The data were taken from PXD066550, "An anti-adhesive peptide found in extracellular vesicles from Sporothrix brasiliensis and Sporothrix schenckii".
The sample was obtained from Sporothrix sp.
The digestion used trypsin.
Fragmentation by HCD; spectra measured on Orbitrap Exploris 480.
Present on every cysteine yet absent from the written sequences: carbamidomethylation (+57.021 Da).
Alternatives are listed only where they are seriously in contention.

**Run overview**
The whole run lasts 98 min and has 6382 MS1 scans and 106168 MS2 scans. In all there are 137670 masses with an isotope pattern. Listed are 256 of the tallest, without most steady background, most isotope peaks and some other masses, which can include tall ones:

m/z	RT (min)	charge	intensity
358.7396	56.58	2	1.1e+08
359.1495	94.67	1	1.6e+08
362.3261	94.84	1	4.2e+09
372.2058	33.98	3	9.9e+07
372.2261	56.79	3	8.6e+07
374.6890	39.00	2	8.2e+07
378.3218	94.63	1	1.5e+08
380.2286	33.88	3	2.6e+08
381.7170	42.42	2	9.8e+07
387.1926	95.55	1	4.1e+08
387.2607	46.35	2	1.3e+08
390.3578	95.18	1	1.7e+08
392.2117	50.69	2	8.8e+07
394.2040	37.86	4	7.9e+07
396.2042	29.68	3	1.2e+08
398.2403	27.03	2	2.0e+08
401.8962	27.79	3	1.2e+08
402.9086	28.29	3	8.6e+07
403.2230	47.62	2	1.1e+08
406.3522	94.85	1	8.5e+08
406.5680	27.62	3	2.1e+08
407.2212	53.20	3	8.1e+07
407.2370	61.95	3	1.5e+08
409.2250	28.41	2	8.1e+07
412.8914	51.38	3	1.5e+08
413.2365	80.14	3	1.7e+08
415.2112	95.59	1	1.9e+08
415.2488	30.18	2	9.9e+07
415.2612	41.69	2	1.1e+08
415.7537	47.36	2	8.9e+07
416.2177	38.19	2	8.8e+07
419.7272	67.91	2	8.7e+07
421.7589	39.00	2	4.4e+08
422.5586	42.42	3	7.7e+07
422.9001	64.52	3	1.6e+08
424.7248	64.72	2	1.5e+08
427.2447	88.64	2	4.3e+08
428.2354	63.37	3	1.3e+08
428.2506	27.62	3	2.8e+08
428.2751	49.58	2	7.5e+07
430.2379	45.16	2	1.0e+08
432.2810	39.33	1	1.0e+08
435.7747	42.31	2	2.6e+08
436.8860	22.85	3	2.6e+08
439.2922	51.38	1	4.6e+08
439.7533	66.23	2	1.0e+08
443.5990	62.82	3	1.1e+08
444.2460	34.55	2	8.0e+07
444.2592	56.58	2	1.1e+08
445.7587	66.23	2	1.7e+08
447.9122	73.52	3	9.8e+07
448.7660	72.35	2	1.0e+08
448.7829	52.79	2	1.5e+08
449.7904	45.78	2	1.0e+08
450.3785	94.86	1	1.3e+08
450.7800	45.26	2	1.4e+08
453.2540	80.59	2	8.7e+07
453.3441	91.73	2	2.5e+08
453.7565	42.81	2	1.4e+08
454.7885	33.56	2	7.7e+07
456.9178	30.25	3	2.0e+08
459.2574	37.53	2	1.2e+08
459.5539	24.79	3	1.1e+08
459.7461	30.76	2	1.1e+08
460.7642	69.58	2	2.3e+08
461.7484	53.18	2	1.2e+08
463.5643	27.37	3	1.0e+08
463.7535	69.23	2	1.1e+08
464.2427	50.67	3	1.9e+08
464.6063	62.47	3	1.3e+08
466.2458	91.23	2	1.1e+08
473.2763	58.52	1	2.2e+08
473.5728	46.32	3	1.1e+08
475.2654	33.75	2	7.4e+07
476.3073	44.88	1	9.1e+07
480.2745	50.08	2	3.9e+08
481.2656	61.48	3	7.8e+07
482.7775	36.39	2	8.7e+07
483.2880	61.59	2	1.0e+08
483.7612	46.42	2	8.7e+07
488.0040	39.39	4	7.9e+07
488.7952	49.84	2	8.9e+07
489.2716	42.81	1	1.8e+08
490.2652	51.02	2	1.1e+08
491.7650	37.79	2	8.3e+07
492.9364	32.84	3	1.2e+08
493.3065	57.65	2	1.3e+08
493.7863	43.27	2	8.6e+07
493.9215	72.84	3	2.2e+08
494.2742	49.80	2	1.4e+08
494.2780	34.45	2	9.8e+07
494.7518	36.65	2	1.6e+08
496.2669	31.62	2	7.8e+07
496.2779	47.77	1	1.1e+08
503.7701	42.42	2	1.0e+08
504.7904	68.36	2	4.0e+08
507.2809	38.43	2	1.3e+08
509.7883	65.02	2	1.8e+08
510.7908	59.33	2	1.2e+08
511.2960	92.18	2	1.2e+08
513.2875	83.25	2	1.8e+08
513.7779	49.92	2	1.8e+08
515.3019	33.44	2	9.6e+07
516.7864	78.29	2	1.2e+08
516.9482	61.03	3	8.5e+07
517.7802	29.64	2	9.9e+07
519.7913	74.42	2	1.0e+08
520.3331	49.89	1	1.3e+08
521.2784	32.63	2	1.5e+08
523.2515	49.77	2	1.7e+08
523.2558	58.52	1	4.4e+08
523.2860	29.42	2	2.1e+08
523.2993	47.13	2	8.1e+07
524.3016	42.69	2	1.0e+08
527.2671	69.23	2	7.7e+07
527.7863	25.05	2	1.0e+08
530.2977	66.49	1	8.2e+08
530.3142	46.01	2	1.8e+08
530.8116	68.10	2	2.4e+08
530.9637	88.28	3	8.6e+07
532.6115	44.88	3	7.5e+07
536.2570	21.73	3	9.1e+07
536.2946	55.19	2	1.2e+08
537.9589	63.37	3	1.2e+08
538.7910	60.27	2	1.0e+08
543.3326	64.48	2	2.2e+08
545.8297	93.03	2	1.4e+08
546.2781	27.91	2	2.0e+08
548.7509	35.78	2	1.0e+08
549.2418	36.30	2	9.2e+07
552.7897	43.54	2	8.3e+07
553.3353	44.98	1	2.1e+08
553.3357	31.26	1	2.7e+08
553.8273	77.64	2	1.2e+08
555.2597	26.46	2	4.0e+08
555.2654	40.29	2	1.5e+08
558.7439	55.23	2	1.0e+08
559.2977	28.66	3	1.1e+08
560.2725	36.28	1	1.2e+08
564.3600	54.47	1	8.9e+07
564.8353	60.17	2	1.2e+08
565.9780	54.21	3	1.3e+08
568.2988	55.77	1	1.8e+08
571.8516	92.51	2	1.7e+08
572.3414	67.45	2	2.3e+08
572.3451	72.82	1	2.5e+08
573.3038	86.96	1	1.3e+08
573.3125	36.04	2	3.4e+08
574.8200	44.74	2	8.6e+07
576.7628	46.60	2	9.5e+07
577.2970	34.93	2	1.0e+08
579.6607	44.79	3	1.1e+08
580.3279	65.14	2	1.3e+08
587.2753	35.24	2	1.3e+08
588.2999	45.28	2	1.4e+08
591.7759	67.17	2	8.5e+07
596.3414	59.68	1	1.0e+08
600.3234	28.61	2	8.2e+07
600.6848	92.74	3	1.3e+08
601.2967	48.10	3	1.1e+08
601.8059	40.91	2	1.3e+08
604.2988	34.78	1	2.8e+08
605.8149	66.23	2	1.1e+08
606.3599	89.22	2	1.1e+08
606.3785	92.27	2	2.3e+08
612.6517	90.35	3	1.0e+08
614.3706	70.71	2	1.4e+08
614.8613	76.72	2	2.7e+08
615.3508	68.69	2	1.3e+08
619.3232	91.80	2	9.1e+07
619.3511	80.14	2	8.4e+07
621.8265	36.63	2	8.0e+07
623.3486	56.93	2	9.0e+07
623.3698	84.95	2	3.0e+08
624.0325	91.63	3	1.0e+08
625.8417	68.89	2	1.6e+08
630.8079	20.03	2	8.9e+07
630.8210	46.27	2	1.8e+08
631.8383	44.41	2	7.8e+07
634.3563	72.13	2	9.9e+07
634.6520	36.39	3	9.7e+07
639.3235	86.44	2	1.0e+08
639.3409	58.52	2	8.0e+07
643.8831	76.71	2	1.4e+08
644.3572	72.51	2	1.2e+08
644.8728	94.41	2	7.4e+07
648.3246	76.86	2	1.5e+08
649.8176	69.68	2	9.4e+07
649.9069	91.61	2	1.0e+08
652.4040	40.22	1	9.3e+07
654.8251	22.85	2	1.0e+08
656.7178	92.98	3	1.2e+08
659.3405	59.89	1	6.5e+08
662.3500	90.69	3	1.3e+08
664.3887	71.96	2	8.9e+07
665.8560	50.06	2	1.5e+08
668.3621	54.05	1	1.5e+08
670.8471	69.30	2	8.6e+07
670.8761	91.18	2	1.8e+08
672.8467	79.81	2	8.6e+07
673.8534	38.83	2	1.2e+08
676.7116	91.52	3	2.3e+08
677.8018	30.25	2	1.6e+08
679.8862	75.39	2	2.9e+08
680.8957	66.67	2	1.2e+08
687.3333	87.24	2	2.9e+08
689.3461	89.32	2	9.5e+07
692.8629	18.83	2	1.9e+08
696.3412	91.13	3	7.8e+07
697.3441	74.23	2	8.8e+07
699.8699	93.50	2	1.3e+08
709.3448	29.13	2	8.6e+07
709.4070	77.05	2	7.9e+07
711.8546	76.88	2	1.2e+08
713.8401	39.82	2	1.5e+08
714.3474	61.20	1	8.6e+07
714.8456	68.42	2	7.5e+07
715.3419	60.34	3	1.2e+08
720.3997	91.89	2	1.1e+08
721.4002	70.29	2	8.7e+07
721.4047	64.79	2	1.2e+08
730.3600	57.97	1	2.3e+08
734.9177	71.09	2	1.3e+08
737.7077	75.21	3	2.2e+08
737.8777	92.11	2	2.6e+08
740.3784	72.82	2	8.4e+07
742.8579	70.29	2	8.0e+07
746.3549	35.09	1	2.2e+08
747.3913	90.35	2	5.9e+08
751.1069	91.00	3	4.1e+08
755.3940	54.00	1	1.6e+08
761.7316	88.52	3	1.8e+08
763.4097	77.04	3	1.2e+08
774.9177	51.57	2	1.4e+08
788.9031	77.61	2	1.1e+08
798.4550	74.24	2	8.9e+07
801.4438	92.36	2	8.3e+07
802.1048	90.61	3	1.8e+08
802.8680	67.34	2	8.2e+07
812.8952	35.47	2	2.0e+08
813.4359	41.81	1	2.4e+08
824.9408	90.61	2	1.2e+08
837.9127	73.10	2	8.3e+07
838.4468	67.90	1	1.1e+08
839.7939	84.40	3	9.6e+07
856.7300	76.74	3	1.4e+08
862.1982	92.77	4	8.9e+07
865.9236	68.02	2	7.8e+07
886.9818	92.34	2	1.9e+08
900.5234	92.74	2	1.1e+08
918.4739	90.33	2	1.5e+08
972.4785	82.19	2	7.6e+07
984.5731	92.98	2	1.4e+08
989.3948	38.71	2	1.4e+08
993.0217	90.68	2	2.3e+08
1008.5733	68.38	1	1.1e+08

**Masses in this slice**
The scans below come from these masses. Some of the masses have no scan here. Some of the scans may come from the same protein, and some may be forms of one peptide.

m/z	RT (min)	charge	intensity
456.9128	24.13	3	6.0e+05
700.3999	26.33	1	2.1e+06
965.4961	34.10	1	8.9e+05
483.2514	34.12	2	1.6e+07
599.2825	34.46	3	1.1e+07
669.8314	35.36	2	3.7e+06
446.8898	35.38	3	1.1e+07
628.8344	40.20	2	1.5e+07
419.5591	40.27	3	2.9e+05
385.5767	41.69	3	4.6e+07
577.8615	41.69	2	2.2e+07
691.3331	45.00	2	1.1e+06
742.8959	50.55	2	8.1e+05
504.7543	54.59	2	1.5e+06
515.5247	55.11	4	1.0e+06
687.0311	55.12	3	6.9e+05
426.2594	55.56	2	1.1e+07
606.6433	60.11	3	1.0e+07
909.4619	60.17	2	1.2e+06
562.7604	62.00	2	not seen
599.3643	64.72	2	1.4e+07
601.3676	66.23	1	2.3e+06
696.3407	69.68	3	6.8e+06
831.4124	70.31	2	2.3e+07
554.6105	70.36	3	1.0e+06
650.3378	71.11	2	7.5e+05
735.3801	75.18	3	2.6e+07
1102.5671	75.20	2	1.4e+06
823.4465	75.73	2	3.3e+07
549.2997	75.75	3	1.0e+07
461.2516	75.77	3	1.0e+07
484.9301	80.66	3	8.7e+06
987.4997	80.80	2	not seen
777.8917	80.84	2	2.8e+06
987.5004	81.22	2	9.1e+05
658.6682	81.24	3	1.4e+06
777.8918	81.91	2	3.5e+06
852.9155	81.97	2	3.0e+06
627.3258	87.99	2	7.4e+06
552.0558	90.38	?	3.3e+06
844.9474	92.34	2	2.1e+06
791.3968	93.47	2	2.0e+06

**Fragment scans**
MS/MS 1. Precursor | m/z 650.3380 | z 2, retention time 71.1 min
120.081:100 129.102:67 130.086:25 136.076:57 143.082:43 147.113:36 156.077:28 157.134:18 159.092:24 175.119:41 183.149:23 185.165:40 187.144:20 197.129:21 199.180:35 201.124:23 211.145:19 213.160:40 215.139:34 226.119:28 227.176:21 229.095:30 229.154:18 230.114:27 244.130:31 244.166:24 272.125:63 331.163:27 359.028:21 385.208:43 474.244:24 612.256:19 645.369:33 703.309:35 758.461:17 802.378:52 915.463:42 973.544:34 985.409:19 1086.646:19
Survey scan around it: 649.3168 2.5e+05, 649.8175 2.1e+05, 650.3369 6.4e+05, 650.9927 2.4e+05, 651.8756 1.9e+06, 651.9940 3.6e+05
Peptide candidates:
1. [+43.0058]-VEILVNDQGNR [0.85]
Protein: Endoplasmic reticulum chaperone BiP (KAR2, A0ABP0BN77, Sporothrix eucalyptigena)
Annotation:
  272.125 b2
  802.378 y7
  385.208 b3
  143.082 b1
  915.463 y8
  175.119 y1
  703.309 y6
  244.130 a2
  474.244 y4

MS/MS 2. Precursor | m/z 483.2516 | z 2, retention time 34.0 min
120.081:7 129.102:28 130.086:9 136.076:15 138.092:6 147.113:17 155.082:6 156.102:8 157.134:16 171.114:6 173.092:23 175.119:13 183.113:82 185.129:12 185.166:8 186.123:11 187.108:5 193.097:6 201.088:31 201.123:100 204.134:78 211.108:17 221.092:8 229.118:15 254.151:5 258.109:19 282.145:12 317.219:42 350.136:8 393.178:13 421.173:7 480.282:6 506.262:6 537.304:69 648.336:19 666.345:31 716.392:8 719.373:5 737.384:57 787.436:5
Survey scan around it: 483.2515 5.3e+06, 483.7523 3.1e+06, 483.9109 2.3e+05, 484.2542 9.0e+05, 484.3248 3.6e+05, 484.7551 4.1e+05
Peptide candidates:
1. EVAEGYLGK [0.99]
Protein: Endoplasmic reticulum chaperone BiP (KAR2, A0ABP0BN77, Sporothrix eucalyptigena)
Annotation:
  201.123 a2
  204.134 y2
  537.304 y5
  737.384 y7
  317.219 y3
  201.088 int(AE)
  666.345 y6
  129.102 y1-18
  173.092 int(AE-28)
  258.109 int(AEG)
  648.336 y6-18
  147.113 y1
  211.108 b2-18
  229.118 b2
  136.076 Imm-Y
  282.145 b3-18
  186.123 y2-18
  130.086 y1-17
  350.136 int(EGY)
  221.092 int(GY)
  421.173 int(AEGY)
  193.097 int(GY-28)
  480.282 y4
  171.114 int(VA)
  187.108 y2-17
  719.373 y7-18

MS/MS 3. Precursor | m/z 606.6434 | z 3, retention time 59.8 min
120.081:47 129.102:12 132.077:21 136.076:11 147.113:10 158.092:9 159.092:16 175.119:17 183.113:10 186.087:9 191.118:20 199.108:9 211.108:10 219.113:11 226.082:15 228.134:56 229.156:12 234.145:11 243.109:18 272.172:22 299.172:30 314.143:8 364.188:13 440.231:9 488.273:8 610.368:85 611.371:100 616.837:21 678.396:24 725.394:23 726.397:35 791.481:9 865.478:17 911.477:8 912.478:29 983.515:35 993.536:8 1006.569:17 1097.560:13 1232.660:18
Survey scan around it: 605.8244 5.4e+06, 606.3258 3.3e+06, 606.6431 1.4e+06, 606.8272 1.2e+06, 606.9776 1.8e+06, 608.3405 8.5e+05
Peptide candidates:
1. NQAASNPENTIFDIKR [0.90]
Protein: Endoplasmic reticulum chaperone BiP (KAR2, A0ABP0BN77, Sporothrix eucalyptigena)
Annotation:
  120.081 Imm-F
  678.396 y5
  616.837 y10^2
  243.109 b2
  1232.660 y10
  175.119 y1
  1006.569 y8
  226.082 b2-17
  791.481 y6
  158.092 y1-17
  314.143 b3

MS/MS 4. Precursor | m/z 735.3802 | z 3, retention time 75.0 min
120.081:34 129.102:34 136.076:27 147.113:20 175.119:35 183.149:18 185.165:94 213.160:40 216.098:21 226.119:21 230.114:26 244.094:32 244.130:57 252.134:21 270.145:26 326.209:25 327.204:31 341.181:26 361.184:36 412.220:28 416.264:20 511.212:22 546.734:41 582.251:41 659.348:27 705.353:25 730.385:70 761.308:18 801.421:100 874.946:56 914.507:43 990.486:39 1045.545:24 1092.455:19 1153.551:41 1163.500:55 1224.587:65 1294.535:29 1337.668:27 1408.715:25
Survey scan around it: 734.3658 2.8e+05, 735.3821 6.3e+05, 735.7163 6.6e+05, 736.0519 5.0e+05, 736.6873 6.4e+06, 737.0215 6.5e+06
Peptide candidates:
1. IVNEPTAAAIAYGLDKTDGER [0.99]
Protein: Endoplasmic reticulum chaperone BiP (KAR2, A0ABP0BN77, Sporothrix eucalyptigena)
Annotation:
  185.165 a2
  1224.587 y11
  244.130 int(TAA)
  874.946 y17^2
  1153.551 y10
  213.160 b2
  990.486 y9
  361.184 y3
  175.119 y1
  327.204 b3
  412.220 int(PTAAA)
  136.076 Imm-Y
  1337.668 y12
  270.145 int(PTA)
  341.181 int(PTAA)
  705.353 y6
  1408.715 y13
  226.119 int(TAA-18)
  252.134 int(PTA-18)

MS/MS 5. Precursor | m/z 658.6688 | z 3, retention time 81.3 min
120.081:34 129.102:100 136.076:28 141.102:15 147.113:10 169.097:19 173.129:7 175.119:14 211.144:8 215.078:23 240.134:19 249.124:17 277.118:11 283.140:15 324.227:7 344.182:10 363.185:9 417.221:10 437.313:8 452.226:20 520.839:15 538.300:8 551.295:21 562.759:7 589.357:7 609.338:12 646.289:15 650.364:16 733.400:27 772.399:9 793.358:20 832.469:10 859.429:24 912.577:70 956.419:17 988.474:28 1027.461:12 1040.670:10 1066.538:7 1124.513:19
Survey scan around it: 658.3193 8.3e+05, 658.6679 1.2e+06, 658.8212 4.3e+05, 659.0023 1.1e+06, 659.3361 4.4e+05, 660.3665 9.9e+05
Peptide candidates:
1. [+43.0058]-VTHAVVTVPAYFNDNQR [0.85]
Protein: Endoplasmic reticulum chaperone BiP (KAR2, A0ABP0BN77, Sporothrix eucalyptigena)
Annotation:
  120.081 Imm-F
  136.076 Imm-Y
  733.400 b7-18
  551.295 b5
  793.358 y6
  452.226 b4
  1124.513 y9
  956.419 y7
  650.364 b6
  646.289 y5
  175.119 y1
  1027.461 y8
  417.221 y3
  832.469 b8-18
  562.759 y9^2

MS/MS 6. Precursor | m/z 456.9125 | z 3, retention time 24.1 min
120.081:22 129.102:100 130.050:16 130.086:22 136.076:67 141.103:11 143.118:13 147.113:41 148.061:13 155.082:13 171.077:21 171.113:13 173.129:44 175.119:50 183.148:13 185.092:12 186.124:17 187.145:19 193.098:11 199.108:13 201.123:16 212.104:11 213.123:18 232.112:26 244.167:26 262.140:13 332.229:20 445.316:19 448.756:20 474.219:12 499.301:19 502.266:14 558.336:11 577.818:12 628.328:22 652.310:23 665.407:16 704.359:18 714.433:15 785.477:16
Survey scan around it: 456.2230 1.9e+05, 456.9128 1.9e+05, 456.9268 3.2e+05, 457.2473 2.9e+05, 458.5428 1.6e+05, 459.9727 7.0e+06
Peptide candidates:
1. M[+15.9949]KEVAEGYLGKK [0.90]
Protein: Endoplasmic reticulum chaperone BiP (KAR2, A0ABP0BN77, Sporothrix eucalyptigena)
Annotation:
  129.102 y1-18
  136.076 Imm-Y
  147.113 y1
  130.086 y1-17
  332.229 y3
  445.316 y4
  665.407 y6

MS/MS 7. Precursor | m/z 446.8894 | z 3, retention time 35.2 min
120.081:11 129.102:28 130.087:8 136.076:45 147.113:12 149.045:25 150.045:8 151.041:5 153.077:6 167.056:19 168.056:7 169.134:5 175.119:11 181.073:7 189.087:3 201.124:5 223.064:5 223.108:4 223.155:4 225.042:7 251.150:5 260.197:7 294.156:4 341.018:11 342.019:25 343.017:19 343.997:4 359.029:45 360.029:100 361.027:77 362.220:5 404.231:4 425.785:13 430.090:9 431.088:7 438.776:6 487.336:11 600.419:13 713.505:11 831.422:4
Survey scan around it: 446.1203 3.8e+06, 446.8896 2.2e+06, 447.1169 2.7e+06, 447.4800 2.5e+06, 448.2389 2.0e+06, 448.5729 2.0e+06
Peptide candidates:
1. YSEKDVQNDIK [0.90]
Protein: a variant or close relative of Endoplasmic reticulum chaperone BiP (KAR2, A0ABP0BN77, Sporothrix eucalyptigena)
Annotation:
  136.076 Imm-Y
  129.102 y1-18
  147.113 y1
  130.087 y1-17
  260.197 y2
  223.108 a2
  831.422 y7

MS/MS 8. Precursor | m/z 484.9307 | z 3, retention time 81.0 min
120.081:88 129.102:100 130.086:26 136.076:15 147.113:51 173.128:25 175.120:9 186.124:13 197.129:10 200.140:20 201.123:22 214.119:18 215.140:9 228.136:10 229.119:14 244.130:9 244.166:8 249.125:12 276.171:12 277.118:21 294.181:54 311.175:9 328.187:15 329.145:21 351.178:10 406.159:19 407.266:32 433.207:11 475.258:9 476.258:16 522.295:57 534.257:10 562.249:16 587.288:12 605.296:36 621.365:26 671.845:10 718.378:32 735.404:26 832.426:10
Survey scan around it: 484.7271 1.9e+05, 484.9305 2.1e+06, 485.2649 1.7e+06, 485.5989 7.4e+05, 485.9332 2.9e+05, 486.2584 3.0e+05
Peptide candidates:
1. AKFEELNVDLFK [0.99]
Protein: Endoplasmic reticulum chaperone BiP (KAR2, A0ABP0BN77, Sporothrix eucalyptigena)
Annotation:
  129.102 y1-18
  120.081 Imm-F
  522.295 y4
  294.181 y2
  147.113 y1
  605.296 b5
  718.378 b6
  407.266 y3
  735.404 y6
  130.086 y1-17
  621.365 y5
  201.123 int(DL-28)
  329.145 int(NVD)
  277.118 int(FE)
  200.140 b2
  406.159 int(FEE)
  214.119 int(NV)
  476.258 b4
  328.187 int(VDL)
  229.119 int(DL)
  186.124 int(NV-28)
  587.288 b5-18
  249.125 int(FE-28)
  276.171 y2-18
  534.257 int(KFEE)
  228.136 int(LN)
  832.426 b7
  351.178 b6-17^2
  475.258 int(VDLF)

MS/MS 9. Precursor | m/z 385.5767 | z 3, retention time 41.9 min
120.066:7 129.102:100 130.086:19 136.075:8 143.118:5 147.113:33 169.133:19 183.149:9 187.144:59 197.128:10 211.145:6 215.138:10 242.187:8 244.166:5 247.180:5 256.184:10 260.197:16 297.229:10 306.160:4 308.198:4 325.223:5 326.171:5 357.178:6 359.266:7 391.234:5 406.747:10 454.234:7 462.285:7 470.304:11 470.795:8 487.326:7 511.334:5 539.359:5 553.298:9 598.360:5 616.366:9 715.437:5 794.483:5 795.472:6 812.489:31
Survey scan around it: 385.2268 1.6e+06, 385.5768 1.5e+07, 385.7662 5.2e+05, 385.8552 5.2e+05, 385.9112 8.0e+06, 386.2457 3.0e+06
Peptide candidates:
1. TLKPVEQVLK [0.99]
Protein: Endoplasmic reticulum chaperone BiP (KAR2, A0ABP0BN77, Sporothrix eucalyptigena)
Annotation:
  129.102 y1-18
  187.144 a2
  147.113 y1
  812.489 y7
  130.086 y1-17
  260.197 y2
  470.304 y4-17
  406.747 y7^2
  215.138 b2
  197.128 b2-18
  616.366 y5
  553.298 int(PVEQV)
  242.187 y2-18
  470.795 y8^2
  462.285 y8-17^2
  359.266 y3
  487.326 y4
  357.178 int(VEQ)
  715.437 y6
  326.171 int(PVE)
  539.359 b5
  598.360 y5-18
  244.166 y4^2
  794.483 y7-18
  325.223 b3-18

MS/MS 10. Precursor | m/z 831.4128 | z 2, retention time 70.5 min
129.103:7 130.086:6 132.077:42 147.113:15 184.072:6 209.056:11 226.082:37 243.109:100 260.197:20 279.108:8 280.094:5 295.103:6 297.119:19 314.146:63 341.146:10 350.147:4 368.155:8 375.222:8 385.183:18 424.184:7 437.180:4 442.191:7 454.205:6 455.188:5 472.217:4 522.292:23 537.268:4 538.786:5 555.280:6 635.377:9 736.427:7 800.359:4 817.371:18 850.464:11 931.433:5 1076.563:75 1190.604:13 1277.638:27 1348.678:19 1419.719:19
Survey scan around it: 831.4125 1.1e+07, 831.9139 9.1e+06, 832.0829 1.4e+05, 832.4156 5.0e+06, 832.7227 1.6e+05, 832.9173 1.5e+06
Against scan 3, the neutral mass is about 156.10 Da lighter. Recurring here: that scan's b2 and b3. Shifted by that mass, divided by the ion's charge: scan 3's y5 to 522.292 (y4 here), y6 to 635.377 (y5 here), y8 to 850.464 (y7 here), y10 to 1076.563 (y9 here), y10^2 to 538.786 (y9^2 here).
Peptide candidates:
1. NQAASNPENTIFDIK [0.99]
Protein: Endoplasmic reticulum chaperone BiP (KAR2, A0ABP0BN77, Sporothrix eucalyptigena)
Annotation:
  243.109 b2
  1076.563 y9
  314.146 b3
  226.082 b2-17
  1277.638 y11
  522.292 y4
  260.197 y2
  1348.678 y12
  1419.719 y13
  297.119 b3-17
  385.183 b4
  147.113 y1
  1190.604 y10
  850.464 y7
  341.146 int(NPE)
  635.377 y5
  375.222 y3
  368.155 b4-17
  442.191 int(PENT)
  736.427 y6
  129.103 y1-18
  555.280 int(PENTI)
  454.205 b5-18
  130.086 y1-17
  455.188 b5-17
  538.786 y9^2
  472.217 b5

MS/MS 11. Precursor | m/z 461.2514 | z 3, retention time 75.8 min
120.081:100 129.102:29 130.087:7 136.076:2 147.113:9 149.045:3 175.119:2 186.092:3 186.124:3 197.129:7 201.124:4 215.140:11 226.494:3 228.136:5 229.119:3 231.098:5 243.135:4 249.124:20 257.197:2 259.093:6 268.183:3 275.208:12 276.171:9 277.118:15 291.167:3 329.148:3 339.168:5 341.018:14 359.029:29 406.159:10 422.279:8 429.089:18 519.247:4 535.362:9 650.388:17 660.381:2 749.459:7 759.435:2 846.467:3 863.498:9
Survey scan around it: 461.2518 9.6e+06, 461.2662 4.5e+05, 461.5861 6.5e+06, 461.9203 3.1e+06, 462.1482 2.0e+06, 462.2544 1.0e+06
Peptide candidates:
1. FEELNVDLFKK [0.99]
Protein: Endoplasmic reticulum chaperone BiP (KAR2, A0ABP0BN77, Sporothrix eucalyptigena)
Annotation:
  120.081 Imm-F
  129.102 y1-18
  249.124 a2
  650.388 y5
  277.118 b2
  275.208 y2
  215.140 int(EL-28)
  406.159 b3
  147.113 y1
  276.171 int(FK)
  863.498 y7
  535.362 y4
  422.279 y3
  130.087 y1-17
  749.459 y6
  259.093 int(EE)
  228.136 int(LN)
  231.098 int(EE-28)
  201.124 int(DL-28)
  519.247 b4
  243.135 int(EL)
  846.467 y7-17
  329.148 int(NVD)
  229.119 int(DL)
  268.183 y4^2
  257.197 y2-18

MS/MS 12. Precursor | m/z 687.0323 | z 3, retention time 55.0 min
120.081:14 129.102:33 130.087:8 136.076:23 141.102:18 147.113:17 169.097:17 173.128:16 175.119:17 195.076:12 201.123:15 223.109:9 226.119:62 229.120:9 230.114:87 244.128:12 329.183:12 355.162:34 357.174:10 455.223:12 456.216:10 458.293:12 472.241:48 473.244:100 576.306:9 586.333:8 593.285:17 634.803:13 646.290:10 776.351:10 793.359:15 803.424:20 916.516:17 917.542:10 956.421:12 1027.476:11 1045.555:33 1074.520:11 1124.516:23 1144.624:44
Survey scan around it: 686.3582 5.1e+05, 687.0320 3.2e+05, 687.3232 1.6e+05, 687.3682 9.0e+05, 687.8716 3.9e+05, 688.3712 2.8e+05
Compared with scan 5, this peptide measures about 85.09 Da heavier. The peaks in common include scan 5's y1, y5, y6, y7 and y9.
Peptide candidates:
1. KVTHAVVTVPAYFNDNQR [0.90]
Protein: Endoplasmic reticulum chaperone BiP (KAR2, A0ABP0BN77, Sporothrix eucalyptigena)
Annotation:
  1124.516 y9
  136.076 Imm-Y
  175.119 y1
  793.359 y6
  120.081 Imm-F
  956.421 y7
  646.290 y5

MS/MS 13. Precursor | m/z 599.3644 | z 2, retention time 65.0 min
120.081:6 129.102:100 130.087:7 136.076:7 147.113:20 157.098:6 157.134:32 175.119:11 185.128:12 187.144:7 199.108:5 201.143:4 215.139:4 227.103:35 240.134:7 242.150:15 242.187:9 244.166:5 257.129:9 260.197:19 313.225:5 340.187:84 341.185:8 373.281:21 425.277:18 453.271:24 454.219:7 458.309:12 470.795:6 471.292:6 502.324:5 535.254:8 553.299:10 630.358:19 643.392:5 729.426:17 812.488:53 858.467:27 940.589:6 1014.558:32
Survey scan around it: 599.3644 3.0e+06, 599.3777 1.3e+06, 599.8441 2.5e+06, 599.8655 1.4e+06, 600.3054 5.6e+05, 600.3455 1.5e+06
Peptide candidates:
1. [+43.0058]-TLKPVEQVLK [0.40]
Protein: Endoplasmic reticulum chaperone BiP (KAR2, A0ABP0BN77, Sporothrix eucalyptigena), if the peptide is right
Annotation:
  129.102 y1-18
  812.488 y7
  147.113 y1
  260.197 y2
  242.187 y2-18
  240.134 b2-18
  130.087 y1-17
  471.292 y8^2 M+1
  470.795 y8^2
  940.589 y8

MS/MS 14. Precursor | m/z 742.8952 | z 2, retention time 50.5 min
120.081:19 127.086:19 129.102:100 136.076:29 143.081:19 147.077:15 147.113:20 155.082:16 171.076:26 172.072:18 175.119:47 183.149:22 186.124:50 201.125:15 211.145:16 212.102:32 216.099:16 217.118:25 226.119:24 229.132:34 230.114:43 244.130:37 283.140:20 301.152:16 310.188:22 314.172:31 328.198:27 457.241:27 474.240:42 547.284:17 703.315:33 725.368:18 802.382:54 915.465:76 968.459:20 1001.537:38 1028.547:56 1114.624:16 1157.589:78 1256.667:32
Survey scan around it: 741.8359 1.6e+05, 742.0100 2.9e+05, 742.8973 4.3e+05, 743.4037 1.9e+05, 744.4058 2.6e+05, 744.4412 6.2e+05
Relative to scan 1, the neutral mass is about 185.11 Da heavier. Recurring here: scan 1's y1, y4, y6, y7 and y8. Shifted by that mass: scan 1's b1 to 328.198 (b3 here), b2 to 457.241 (b4 here).
Peptide candidates:
1. [+43.0058]-GKVEILVNDQGNR [0.80]
Protein: Endoplasmic reticulum chaperone BiP (KAR2, A0ABP0BN77, Sporothrix eucalyptigena), if the peptide is right
Annotation:
  1157.589 y10
  915.465 y8
  1028.547 y9
  802.382 y7
  175.119 y1
  474.240 y4
  229.132 b2
  703.315 y6
  212.102 b2-17
  1256.667 y11
  328.198 b3
  457.241 b4
  310.188 b3-18
  172.072 int(GN)

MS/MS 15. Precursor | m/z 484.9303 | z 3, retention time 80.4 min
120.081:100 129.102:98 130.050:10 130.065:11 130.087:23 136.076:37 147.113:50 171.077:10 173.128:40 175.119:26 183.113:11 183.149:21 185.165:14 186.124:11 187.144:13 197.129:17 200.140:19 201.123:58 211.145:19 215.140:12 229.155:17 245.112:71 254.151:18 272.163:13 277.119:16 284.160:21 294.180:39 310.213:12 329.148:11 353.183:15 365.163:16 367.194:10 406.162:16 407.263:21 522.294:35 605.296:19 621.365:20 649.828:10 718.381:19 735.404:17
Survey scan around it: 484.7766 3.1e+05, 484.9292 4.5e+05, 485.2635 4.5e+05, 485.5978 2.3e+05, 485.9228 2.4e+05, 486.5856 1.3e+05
Same precursor as scan 8. Shared peaks include scan 8's b5, b6, y1, y2, y3, y4, y5 and y6.
Peptide candidates:
1. AKFEELNVDLFK [0.99]
Protein: Endoplasmic reticulum chaperone BiP (KAR2, A0ABP0BN77, Sporothrix eucalyptigena)
Annotation:
  120.081 Imm-F
  129.102 y1-18
  147.113 y1
  294.180 y2
  522.294 y4
  130.087 y1-17
  407.263 y3
  621.365 y5
  200.140 b2
  605.296 b5
  718.381 b6
  735.404 y6
  406.162 int(FEE)
  183.113 b2-17
  329.148 int(NVD)

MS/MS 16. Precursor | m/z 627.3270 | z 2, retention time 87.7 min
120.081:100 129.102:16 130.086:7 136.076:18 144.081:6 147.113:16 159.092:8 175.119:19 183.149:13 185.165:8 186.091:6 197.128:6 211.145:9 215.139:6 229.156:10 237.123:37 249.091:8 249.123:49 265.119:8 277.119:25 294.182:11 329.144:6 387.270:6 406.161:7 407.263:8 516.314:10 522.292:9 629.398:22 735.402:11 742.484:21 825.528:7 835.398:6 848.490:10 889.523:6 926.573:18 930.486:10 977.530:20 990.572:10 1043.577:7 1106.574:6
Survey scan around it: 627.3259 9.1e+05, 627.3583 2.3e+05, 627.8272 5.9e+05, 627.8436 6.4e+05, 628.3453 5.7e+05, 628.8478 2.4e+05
Relative to scan 11, the neutral mass is about 128.09 Da lighter. The peaks in common include scan 11's b2, b3 and y1. Shifted by that mass: scan 11's y3 to 294.182 (y2 here), y4 to 407.263 (y3 here), y5 to 522.292 (y4 here), y7 to 735.402 (y6 here).
Peptide candidates:
1. FEELNVDLFK [0.99]
Protein: Endoplasmic reticulum chaperone BiP (KAR2, A0ABP0BN77, Sporothrix eucalyptigena)
Annotation:
  120.081 Imm-F
  249.123 a2
  277.119 b2
  977.530 y8
  147.113 y1
  129.102 y1-18
  294.182 y2
  735.402 y6
  848.490 y7
  522.292 y4
  407.263 y3
  130.086 y1-17
  406.161 b3
  329.144 int(NVD)
  1106.574 y9

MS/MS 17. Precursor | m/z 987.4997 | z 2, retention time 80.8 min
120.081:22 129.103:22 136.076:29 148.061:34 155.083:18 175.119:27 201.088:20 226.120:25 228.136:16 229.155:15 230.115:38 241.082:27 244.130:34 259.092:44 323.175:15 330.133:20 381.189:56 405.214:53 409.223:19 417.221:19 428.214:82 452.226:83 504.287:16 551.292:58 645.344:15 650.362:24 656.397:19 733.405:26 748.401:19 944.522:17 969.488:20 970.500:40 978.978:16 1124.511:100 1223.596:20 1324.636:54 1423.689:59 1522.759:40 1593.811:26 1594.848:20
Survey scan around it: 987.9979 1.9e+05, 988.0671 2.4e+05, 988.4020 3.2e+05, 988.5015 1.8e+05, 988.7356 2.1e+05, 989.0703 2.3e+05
Same neutral mass as scan 5, in a different charge state. The peaks in common include scan 5's b4, b5, b6, y1, y3 and y9.
Peptide candidates:
1. [+43.0058]-VTHAVVTVPAYFNDNQR [0.80]
Protein: Endoplasmic reticulum chaperone BiP (KAR2, A0ABP0BN77, Sporothrix eucalyptigena), if the peptide is right
Annotation:
  1124.511 y9
  452.226 b4
  1423.689 y12
  551.292 b5
  381.189 b3
  1324.636 y11
  1522.759 y13
  244.130 b2
  136.076 Imm-Y
  175.119 y1
  733.405 b7-18
  1593.811 y14
  226.120 b2-18
  650.362 b6
  120.081 Imm-F
  1223.596 y10
  417.221 y3
  409.223 int(THAV)
  978.978 parent-17^2

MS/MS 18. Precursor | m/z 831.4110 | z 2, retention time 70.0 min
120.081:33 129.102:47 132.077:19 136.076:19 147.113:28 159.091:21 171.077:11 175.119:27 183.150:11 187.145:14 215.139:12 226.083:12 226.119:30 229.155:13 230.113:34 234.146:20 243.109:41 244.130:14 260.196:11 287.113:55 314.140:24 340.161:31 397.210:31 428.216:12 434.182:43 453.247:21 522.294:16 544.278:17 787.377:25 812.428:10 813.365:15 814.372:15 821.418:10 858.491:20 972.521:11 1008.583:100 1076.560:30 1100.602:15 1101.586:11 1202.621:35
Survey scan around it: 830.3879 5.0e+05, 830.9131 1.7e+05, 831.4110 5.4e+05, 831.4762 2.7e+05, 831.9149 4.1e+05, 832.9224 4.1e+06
The same precursor as scan 10. Recurring here: that scan's b2, y1, y2, y4 and y9.
Peptide candidates:
1. NQAASNPENTIFDIK [0.90]
Protein: Endoplasmic reticulum chaperone BiP (KAR2, A0ABP0BN77, Sporothrix eucalyptigena)
Annotation:
  129.102 y1-18
  243.109 b2
  230.113 int(AAS)
  120.081 Imm-F
  1076.560 y9
  147.113 y1
  522.294 y4
  226.083 b2-17
  260.196 y2

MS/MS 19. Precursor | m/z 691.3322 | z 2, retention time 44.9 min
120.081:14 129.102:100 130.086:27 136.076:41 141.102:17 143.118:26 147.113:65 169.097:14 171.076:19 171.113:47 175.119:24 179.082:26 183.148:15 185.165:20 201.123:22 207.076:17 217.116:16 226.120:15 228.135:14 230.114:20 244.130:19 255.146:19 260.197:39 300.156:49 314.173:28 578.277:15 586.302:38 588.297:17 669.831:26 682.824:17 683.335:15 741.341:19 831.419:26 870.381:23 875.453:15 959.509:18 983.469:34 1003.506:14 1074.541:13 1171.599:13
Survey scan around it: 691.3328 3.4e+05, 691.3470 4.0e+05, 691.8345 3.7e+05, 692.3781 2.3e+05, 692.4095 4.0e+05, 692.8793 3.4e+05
Relative to scan 7, the neutral mass is about 43.00 Da heavier. Recurring here: scan 7's y1, y2 and y7.
Peptide candidates:
1. [+43.0058]-YSEKDVQNDIK [0.90]
Protein: a variant or close relative of Endoplasmic reticulum chaperone BiP (KAR2, A0ABP0BN77, Sporothrix eucalyptigena)
Annotation:
  129.102 y1-18
  147.113 y1
  136.076 Imm-Y
  260.197 y2
  130.086 y1-17
  831.419 y7
  179.082 a1
  959.509 y8
  682.824 parent-17^2
  207.076 b1
  588.297 y10^2

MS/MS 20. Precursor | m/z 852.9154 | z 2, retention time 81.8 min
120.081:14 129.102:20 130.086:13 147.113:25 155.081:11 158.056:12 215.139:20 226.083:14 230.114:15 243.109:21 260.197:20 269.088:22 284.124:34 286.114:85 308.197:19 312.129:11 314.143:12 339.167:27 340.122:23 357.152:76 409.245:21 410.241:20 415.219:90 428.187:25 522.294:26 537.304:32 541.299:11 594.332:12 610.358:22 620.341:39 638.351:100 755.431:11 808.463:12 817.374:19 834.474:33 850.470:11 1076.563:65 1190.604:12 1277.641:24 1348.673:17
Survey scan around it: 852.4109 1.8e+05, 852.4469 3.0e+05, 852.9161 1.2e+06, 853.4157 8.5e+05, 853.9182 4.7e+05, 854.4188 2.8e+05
Compared with scan 10, this peptide measures about 43.01 Da heavier. Recurring here: scan 10's y1, y2, y4, y7, y9, y10, y11 and y12. Shifted by that mass: that scan's b2 to 286.114, b3 to 357.152, b4 to 428.187.
Peptide candidates:
1. [+43.0058]-NQAASNPENTIFDIK [0.85]
Protein: Endoplasmic reticulum chaperone BiP (KAR2, A0ABP0BN77, Sporothrix eucalyptigena)
Annotation:
  286.114 b2
  357.152 b3
  1076.563 y9
  522.294 y4
  147.113 y1
  428.187 b4
  1277.641 y11
  340.122 b3-17
  269.088 b2-17
  260.197 y2
  215.139 int(TI)
  129.102 y1-18
  1348.673 y12
  230.114 int(AAS)
  120.081 Imm-F
  130.086 y1-17
  1190.604 y10
  158.056 b1
  850.470 y7

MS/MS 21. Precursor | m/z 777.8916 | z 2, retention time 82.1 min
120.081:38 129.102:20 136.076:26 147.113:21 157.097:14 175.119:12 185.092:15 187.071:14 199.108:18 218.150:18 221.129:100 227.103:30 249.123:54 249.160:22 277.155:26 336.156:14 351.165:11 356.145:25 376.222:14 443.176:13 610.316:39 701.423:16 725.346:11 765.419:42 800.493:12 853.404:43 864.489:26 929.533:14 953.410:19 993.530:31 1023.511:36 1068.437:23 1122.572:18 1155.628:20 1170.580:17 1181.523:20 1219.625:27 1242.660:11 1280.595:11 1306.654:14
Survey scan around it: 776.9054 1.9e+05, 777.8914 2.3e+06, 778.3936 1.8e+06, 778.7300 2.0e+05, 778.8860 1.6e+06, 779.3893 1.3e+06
Peptide candidates:
1. TFSPEEVSSM[+15.9949]ILAK [0.99]
Protein: Endoplasmic reticulum chaperone BiP (KAR2, A0ABP0BN77, Sporothrix eucalyptigena)
Annotation:
  221.129 a2
  249.123 b2
  765.419 y7
  610.316 y11^2
  120.081 Imm-F
  993.530 y9
  227.103 int(PE)
  1219.625 y11
  864.489 y8
  356.145 int(PEE)
  147.113 y1
  129.102 y1-18
  1155.628 y11-64
  218.150 y2
  199.108 int(PE-28)
  1122.572 y10
  701.423 y7-64
  185.092 int(SP)
  157.097 int(SP-28)
  1306.654 y12
  336.156 b3
  929.533 y9-64
  443.176 int(SPEE)
  800.493 y8-64
  1242.660 y12-64
Likely co-fragmented peptide: EGVTFGIGASFDTQK (2+), giving b2 187.071, y3 376.222, y6 725.346, y8 853.404, y10 1023.511, y11 1170.580

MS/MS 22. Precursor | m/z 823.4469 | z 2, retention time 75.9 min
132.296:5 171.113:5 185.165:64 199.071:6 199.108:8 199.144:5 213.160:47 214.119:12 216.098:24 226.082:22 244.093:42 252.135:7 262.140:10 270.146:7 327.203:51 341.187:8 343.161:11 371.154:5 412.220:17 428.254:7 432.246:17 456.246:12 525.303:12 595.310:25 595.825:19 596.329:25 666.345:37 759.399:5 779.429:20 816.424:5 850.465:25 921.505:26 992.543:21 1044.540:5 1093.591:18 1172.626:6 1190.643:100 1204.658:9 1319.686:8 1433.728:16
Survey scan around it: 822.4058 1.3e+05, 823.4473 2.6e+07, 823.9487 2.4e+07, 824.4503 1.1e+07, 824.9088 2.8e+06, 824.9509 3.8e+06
Against scan 4, this peptide measures about 558.24 Da lighter. Recurring here: that scan's b2 and b3. Shifted by that mass: that scan's y9 to 432.246 (y4 here), y10 to 595.310 (y5 here), y11 to 666.345 (y6 here), y12 to 779.429 (y7 here), y13 to 850.465 (y8 here).
Peptide candidates:
1. IVNEPTAAAIAYGLDK [0.99]
Protein: Endoplasmic reticulum chaperone BiP (KAR2, A0ABP0BN77, Sporothrix eucalyptigena)
Annotation:
  1190.643 y12
  185.165 a2
  327.203 b3
  213.160 b2
  244.093 int(NE)
  666.345 y6
  921.505 y9
  850.465 y8
  596.329 y12^2 M+1
  595.310 y5
  216.098 int(NE-28)
  226.082 int(NE-18)
  992.543 y10
  779.429 y7
  595.825 y12^2
  1093.591 y11
  412.220 int(PTAAA)
  432.246 y4
  1433.728 y14
  456.246 b4
  214.119 int(VN)
  525.303 int(PTAAAI)
  343.161 int(VNE)
  262.140 y2
  1319.686 y13
  199.108 int(PT)
  428.254 a4
  270.146 int(PTA)
  252.135 int(PTA-18)
  1172.626 y12-18
  171.113 int(GL)

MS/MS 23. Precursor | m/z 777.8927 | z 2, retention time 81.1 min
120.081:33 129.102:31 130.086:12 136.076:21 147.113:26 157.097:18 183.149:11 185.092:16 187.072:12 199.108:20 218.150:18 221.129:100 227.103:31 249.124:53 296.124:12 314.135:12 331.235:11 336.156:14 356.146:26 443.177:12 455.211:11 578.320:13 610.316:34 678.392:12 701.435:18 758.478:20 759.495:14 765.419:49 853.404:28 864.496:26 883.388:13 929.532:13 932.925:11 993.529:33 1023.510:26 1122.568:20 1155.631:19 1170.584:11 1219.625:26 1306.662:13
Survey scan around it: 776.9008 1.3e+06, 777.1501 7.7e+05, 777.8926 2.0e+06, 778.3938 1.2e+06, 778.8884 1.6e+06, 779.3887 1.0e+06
Same precursor as scan 21. Shared peaks include that scan's y1, y2, y7, y9, y10, y11, y11^2 and y12.
Peptide candidates:
1. TFSPEEVSSM[+15.9949]ILAK [0.99]
Protein: Endoplasmic reticulum chaperone BiP (KAR2, A0ABP0BN77, Sporothrix eucalyptigena)
Annotation:
  221.129 a2
  249.124 b2
  765.419 y7
  610.316 y11^2
  993.529 y9
  120.081 Imm-F
  227.103 int(PE)
  129.102 y1-18
  1219.625 y11
  356.146 int(PEE)
  147.113 y1
  199.108 int(PE-28)
  1122.568 y10
  1155.631 y11-64
  157.097 int(SP-28)
  218.150 y2
  185.092 int(SP)
  336.156 b3
  1306.662 y12
  578.320 y11-64^2
  929.532 y9-64
  443.177 int(SPEE)
  296.124 int(SPE-18)
  678.392 y6
  130.086 y1-17
  314.135 int(SPE)
  455.211 int(PEEV)
  331.235 y3

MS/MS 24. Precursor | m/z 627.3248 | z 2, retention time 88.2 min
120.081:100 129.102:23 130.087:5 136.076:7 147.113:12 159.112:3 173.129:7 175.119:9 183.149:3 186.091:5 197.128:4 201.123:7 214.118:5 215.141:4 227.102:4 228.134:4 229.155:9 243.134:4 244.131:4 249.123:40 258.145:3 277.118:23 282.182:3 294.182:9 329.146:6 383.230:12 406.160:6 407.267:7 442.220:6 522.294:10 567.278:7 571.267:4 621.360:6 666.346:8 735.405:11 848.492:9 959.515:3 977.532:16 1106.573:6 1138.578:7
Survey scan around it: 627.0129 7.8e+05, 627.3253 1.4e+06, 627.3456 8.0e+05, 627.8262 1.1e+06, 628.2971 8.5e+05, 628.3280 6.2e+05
The same precursor as scan 16. Shared peaks include that scan's y1, y2, y3, y4, y6, y7, y8 and y9.
Peptide candidates:
1. FEELNVDLFK [0.99]
Protein: Endoplasmic reticulum chaperone BiP (KAR2, A0ABP0BN77, Sporothrix eucalyptigena)
Annotation:
  120.081 Imm-F
  249.123 a2
  277.118 b2
  129.102 y1-18
  977.532 y8
  147.113 y1
  735.405 y6
  522.294 y4
  848.492 y7
  294.182 y2
  407.267 y3
  406.160 b3
  329.146 int(NVD)
  1106.573 y9
  621.360 y5
  130.087 y1-17
  214.118 int(NV)
  228.134 int(LN)
  243.134 int(EL)
  215.141 int(EL-28)
  959.515 y8-18

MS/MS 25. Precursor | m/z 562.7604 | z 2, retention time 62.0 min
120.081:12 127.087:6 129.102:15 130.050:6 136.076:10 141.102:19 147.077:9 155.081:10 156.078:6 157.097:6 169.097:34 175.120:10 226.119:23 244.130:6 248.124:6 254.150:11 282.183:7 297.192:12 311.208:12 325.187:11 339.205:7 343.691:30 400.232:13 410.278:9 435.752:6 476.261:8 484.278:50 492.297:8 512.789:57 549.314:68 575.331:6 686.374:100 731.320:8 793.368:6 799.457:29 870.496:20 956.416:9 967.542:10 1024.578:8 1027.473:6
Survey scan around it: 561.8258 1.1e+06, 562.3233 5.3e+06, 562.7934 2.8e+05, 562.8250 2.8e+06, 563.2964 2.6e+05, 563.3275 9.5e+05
Against scan 12, the neutral mass is about 934.57 Da lighter. Shared peaks include scan 12's y1, y6 and y7.
Peptide candidates:
1. PAYFNDNQR [0.70]
Protein: Endoplasmic reticulum chaperone BiP (KAR2, A0ABP0BN77, Sporothrix eucalyptigena), if the peptide is right
Annotation:
  169.097 b2
  141.102 a2
  120.081 Imm-F
  175.120 y1
  136.076 Imm-Y
  956.416 y7
  1027.473 y8
  793.368 y6

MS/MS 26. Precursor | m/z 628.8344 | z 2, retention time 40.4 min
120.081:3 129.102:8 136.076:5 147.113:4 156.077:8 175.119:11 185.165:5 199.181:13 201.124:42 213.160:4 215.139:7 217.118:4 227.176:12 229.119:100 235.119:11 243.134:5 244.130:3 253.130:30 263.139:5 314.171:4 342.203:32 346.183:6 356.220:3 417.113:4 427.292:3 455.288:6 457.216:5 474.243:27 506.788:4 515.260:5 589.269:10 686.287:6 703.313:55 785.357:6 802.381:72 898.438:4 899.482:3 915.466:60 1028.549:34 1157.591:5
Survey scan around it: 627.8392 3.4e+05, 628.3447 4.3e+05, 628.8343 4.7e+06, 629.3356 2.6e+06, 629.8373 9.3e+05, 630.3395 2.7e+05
Relative to scan 1, this peptide measures about 43.01 Da lighter. Recurring here: scan 1's y1, y4, y6, y7 and y8. Shifted by that mass: that scan's b2 to 229.119, b3 to 342.203.
Peptide candidates:
1. VEILVNDQGNR [0.99]
Protein: Endoplasmic reticulum chaperone BiP (KAR2, A0ABP0BN77, Sporothrix eucalyptigena)
Annotation:
  229.119 b2
  802.381 y7
  915.466 y8
  703.313 y6
  201.124 a2
  1028.549 y9
  342.203 b3
  474.243 y4
  199.181 int(IL-28)
  227.176 int(IL)
  175.119 y1
  589.269 y5
  215.139 int(EI-28)
  686.287 y6-17
  455.288 b4
  346.183 y3
  785.357 y7-17
  1157.591 y10
  243.134 int(EI)
  185.165 int(LV-28)
  457.216 y4-17
  898.438 y8-17
  213.160 int(LV)
  427.292 a4
  356.220 int(EIL)

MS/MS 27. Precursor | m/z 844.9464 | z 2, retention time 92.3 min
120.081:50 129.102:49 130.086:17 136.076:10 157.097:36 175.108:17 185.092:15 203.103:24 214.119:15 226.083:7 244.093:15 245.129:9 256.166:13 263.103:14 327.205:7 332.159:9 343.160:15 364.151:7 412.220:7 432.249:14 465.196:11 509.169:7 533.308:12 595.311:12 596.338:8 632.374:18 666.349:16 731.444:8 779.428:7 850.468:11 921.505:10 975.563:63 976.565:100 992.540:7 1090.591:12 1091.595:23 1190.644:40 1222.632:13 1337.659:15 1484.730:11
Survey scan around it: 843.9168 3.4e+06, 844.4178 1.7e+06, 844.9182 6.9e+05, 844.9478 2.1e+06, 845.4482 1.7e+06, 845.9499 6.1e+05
Against scan 22, the neutral mass is about 43.00 Da heavier. Recurring here: scan 22's y4, y5, y6, y7, y8, y9, y10 and y12. Moved by the same mass: that scan's b2 to 256.166.
Peptide candidates:
1. [+43.0058]-IVNEPTAAAIAYGLDK [0.85]
Protein: Endoplasmic reticulum chaperone BiP (KAR2, A0ABP0BN77, Sporothrix eucalyptigena)
Annotation:
  129.102 a1
  1190.644 y12
  157.097 b1
  130.086 y1-17
  666.349 y6
  214.119 int(AAA)
  343.160 int(VNE)
  432.249 y4
  256.166 b2
  595.311 y5
  850.468 y8
  921.505 y9
  136.076 Imm-Y
  327.205 int(AAAI)
  992.540 y10
  779.428 y7
  412.220 int(PTAAA)

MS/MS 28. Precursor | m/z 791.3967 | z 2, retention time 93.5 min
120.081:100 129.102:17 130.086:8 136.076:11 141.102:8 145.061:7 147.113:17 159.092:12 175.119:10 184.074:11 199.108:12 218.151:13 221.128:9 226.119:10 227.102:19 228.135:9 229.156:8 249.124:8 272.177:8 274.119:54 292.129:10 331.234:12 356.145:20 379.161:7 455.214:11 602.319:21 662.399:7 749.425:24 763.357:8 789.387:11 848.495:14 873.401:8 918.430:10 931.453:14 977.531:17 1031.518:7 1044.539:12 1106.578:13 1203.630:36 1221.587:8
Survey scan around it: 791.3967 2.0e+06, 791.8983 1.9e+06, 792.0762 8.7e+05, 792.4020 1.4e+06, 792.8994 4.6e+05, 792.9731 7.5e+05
Against scan 23, the neutral mass is about 27.01 Da heavier. Shared peaks include scan 23's y1, y2 and y3.
Peptide candidates:
1. [+43.0058]-TFSPEEVSSMILAK [0.90]
Protein: Endoplasmic reticulum chaperone BiP (KAR2, A0ABP0BN77, Sporothrix eucalyptigena)
Annotation:
  120.081 Imm-F
  274.119 b2-18
  1203.630 y11
  749.425 y7
  602.319 y11^2
  356.145 int(PEE)
  227.102 int(PE)
  977.531 y9
  147.113 y1
  129.102 y1-18
  848.495 y8
  1106.578 y10
  218.151 y2
  199.108 int(PE-28)
  331.234 y3
  455.214 int(PEEV)
  292.129 b2
  130.086 y1-17
  379.161 b3
  145.061 b1

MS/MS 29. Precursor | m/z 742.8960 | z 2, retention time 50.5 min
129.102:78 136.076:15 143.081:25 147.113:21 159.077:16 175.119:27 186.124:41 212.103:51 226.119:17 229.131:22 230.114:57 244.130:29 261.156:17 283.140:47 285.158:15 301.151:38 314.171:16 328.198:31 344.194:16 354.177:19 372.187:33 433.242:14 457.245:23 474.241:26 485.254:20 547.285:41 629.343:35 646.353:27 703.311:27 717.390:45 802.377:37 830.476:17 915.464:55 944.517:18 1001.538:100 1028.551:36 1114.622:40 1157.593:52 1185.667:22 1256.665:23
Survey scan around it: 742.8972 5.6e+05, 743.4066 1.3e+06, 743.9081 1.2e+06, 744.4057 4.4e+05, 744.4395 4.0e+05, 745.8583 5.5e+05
Relative to scan 1, this peptide measures about 185.12 Da heavier. The peaks in common include that scan's y1, y4, y6, y7 and y8. Shifted by that mass: that scan's b1 to 328.198 (b3 here), b2 to 457.245 (b4 here).
Peptide candidates:
1. [+43.0058]-GKVEILVNDQGNR [0.75]
2. GK[+43.0058]VEILVNDQGNR [0.10]
Same sequence; the site is what is uncertain.
Protein: Endoplasmic reticulum chaperone BiP (KAR2, A0ABP0BN77, Sporothrix eucalyptigena)
Annotation (top candidate):
  915.464 y8
  1157.593 y10
  212.103 b2-17
  802.377 y7
  1028.551 y9
  328.198 b3
  175.119 y1
  703.311 y6
  474.241 y4
  1256.665 y11
  457.245 b4
  229.131 b2

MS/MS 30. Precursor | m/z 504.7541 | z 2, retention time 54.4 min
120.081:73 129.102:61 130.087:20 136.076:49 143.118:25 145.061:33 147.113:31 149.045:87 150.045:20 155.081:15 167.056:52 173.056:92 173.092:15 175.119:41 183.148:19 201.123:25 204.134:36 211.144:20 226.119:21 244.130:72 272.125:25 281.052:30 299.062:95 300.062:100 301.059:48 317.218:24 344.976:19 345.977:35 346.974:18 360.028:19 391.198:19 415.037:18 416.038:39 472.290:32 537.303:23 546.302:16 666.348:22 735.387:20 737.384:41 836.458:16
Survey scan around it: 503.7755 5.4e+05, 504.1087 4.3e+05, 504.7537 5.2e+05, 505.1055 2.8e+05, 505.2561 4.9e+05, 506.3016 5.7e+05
Compared with scan 2, this peptide measures about 43.00 Da heavier. The peaks in common include that scan's y1, y2, y3, y5, y6 and y7. Moved by the same mass: that scan's b2 to 272.125.
Peptide candidates:
1. [+43.0058]-EVAEGYLGK [0.90]
Protein: Endoplasmic reticulum chaperone BiP (KAR2, A0ABP0BN77, Sporothrix eucalyptigena)
Annotation:
  173.056 b1
  244.130 a2
  129.102 y1-18
  136.076 Imm-Y
  737.384 y7
  204.134 y2
  145.061 a1
  147.113 y1
  272.125 b2
  317.218 y3
  537.303 y5
  666.348 y6
  130.087 y1-17
  391.198 int(GYLG)
  836.458 y8

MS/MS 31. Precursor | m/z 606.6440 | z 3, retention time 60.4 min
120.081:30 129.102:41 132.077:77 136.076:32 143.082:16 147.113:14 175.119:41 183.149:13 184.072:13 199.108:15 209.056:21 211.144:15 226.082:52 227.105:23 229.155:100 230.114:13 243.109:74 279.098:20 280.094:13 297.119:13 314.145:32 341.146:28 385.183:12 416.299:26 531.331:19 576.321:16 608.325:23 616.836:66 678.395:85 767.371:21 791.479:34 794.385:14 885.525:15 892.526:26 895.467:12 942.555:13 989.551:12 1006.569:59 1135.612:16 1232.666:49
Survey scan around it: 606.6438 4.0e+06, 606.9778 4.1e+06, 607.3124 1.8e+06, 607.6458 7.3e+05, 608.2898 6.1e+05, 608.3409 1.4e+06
The same precursor as scan 3. Recurring here: scan 3's b2, b3, y1, y5, y6, y8, y10 and y10^2.
Peptide candidates:
1. NQAASNPENTIFDIKR [0.99]
Protein: Endoplasmic reticulum chaperone BiP (KAR2, A0ABP0BN77, Sporothrix eucalyptigena)
Annotation:
  678.395 y5
  243.109 b2
  616.836 y10^2
  1006.569 y8
  226.082 b2-17
  1232.666 y10
  175.119 y1
  791.479 y6
  314.145 b3
  120.081 Imm-F
  341.146 int(NPE)
  416.299 y3
  892.526 y7
  608.325 y10-17^2
  227.105 int(PE)
  531.331 y4
  143.082 int(AA)
  1135.612 y9
  199.108 int(PE-28)
  230.114 int(AAS)
  297.119 b3-17
  385.183 b4
  989.551 y8-17

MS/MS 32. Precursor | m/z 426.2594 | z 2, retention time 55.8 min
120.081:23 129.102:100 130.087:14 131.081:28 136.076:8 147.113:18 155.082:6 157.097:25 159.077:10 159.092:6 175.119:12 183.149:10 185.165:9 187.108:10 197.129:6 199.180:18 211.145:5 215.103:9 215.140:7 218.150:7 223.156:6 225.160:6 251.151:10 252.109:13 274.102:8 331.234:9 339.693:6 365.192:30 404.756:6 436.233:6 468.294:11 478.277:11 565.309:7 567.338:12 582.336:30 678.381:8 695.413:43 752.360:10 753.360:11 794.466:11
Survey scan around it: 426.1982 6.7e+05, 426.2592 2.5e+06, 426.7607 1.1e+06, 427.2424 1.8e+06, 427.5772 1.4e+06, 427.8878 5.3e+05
Peptide candidates:
1. [+43.0058]-IINHLAK [0.90]
Protein: a variant or close relative of Endoplasmic reticulum chaperone BiP (KAR2, A0ABP0BN77, Sporothrix eucalyptigena)
Annotation:
  129.102 a1
  582.336 y5
  365.192 int(INH)
  157.097 b1
  147.113 y1
  130.087 y1-17
  252.109 int(NH)
  478.277 int(INHL)
  468.294 y4
  251.151 int(HL)
  331.234 y3
  218.150 y2
  565.309 y5-17
  223.156 int(HL-28)
  436.233 int(NHLA)

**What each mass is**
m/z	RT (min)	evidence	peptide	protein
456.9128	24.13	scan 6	M[+15.9949]KEVAEGYLGKK	KAR2
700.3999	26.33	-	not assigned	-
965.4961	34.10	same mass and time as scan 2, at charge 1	EVAEGYLGK	KAR2
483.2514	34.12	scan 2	EVAEGYLGK	KAR2
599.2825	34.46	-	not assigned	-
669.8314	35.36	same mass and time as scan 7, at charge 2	YSEKDVQNDIK	a variant or close relative of KAR2
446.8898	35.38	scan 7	YSEKDVQNDIK	a variant or close relative of KAR2
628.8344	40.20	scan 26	VEILVNDQGNR	KAR2
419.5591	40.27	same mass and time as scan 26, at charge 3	VEILVNDQGNR	KAR2
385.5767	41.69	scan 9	TLKPVEQVLK	KAR2
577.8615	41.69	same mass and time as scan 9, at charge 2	TLKPVEQVLK	KAR2
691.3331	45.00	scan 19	[+43.0058]-YSEKDVQNDIK	a variant or close relative of KAR2
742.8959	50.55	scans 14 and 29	[+43.0058]-GKVEILVNDQGNR (uncertain)	KAR2, if the peptide is right
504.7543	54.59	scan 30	[+43.0058]-EVAEGYLGK	KAR2
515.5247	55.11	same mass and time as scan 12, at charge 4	KVTHAVVTVPAYFNDNQR	KAR2
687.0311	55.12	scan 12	KVTHAVVTVPAYFNDNQR	KAR2
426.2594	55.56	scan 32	[+43.0058]-IINHLAK	a variant or close relative of KAR2
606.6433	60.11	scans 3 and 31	NQAASNPENTIFDIKR	KAR2
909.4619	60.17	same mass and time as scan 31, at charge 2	NQAASNPENTIFDIKR	KAR2
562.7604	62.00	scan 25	PAYFNDNQR (uncertain)	KAR2, if the peptide is right
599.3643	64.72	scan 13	[+43.0058]-TLKPVEQVLK (only a guess)	KAR2, if the peptide is right
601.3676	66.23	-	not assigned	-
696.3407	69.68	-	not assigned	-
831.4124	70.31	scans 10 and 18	NQAASNPENTIFDIK	KAR2
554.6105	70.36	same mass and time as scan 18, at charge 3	NQAASNPENTIFDIK	KAR2
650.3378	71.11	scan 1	[+43.0058]-VEILVNDQGNR	KAR2
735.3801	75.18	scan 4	IVNEPTAAAIAYGLDKTDGER	KAR2
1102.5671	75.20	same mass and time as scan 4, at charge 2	IVNEPTAAAIAYGLDKTDGER	KAR2
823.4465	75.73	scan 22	IVNEPTAAAIAYGLDK	KAR2
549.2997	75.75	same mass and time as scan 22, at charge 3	IVNEPTAAAIAYGLDK	KAR2
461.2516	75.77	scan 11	FEELNVDLFKK	KAR2
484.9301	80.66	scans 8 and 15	AKFEELNVDLFK	KAR2
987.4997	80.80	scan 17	[+43.0058]-VTHAVVTVPAYFNDNQR (uncertain)	KAR2, if the peptide is right
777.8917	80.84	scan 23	TFSPEEVSSM[+15.9949]ILAK	KAR2
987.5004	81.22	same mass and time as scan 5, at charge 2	[+43.0058]-VTHAVVTVPAYFNDNQR	KAR2
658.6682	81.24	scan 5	[+43.0058]-VTHAVVTVPAYFNDNQR	KAR2
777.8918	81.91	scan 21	TFSPEEVSSM[+15.9949]ILAK	KAR2
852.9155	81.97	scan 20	[+43.0058]-NQAASNPENTIFDIK	KAR2
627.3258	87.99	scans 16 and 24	FEELNVDLFK	KAR2
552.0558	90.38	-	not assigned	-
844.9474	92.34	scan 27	[+43.0058]-IVNEPTAAAIAYGLDK	KAR2
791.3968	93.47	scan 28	[+43.0058]-TFSPEEVSSMILAK	KAR2

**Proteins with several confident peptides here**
- Scans 1, 2, 3, 4, 5, 6, 7, 8, 9, 10, 11, 12, 15, 16, 18, 19, 20, 21, 22, 23, 24, 26, 27, 28, 29, 30, 31 and 32: 17 peptides of Endoplasmic reticulum chaperone BiP (KAR2, A0ABP0BN77, Sporothrix eucalyptigena) or of its close relatives. Scans 13, 14, 17 and 25 may belong here too.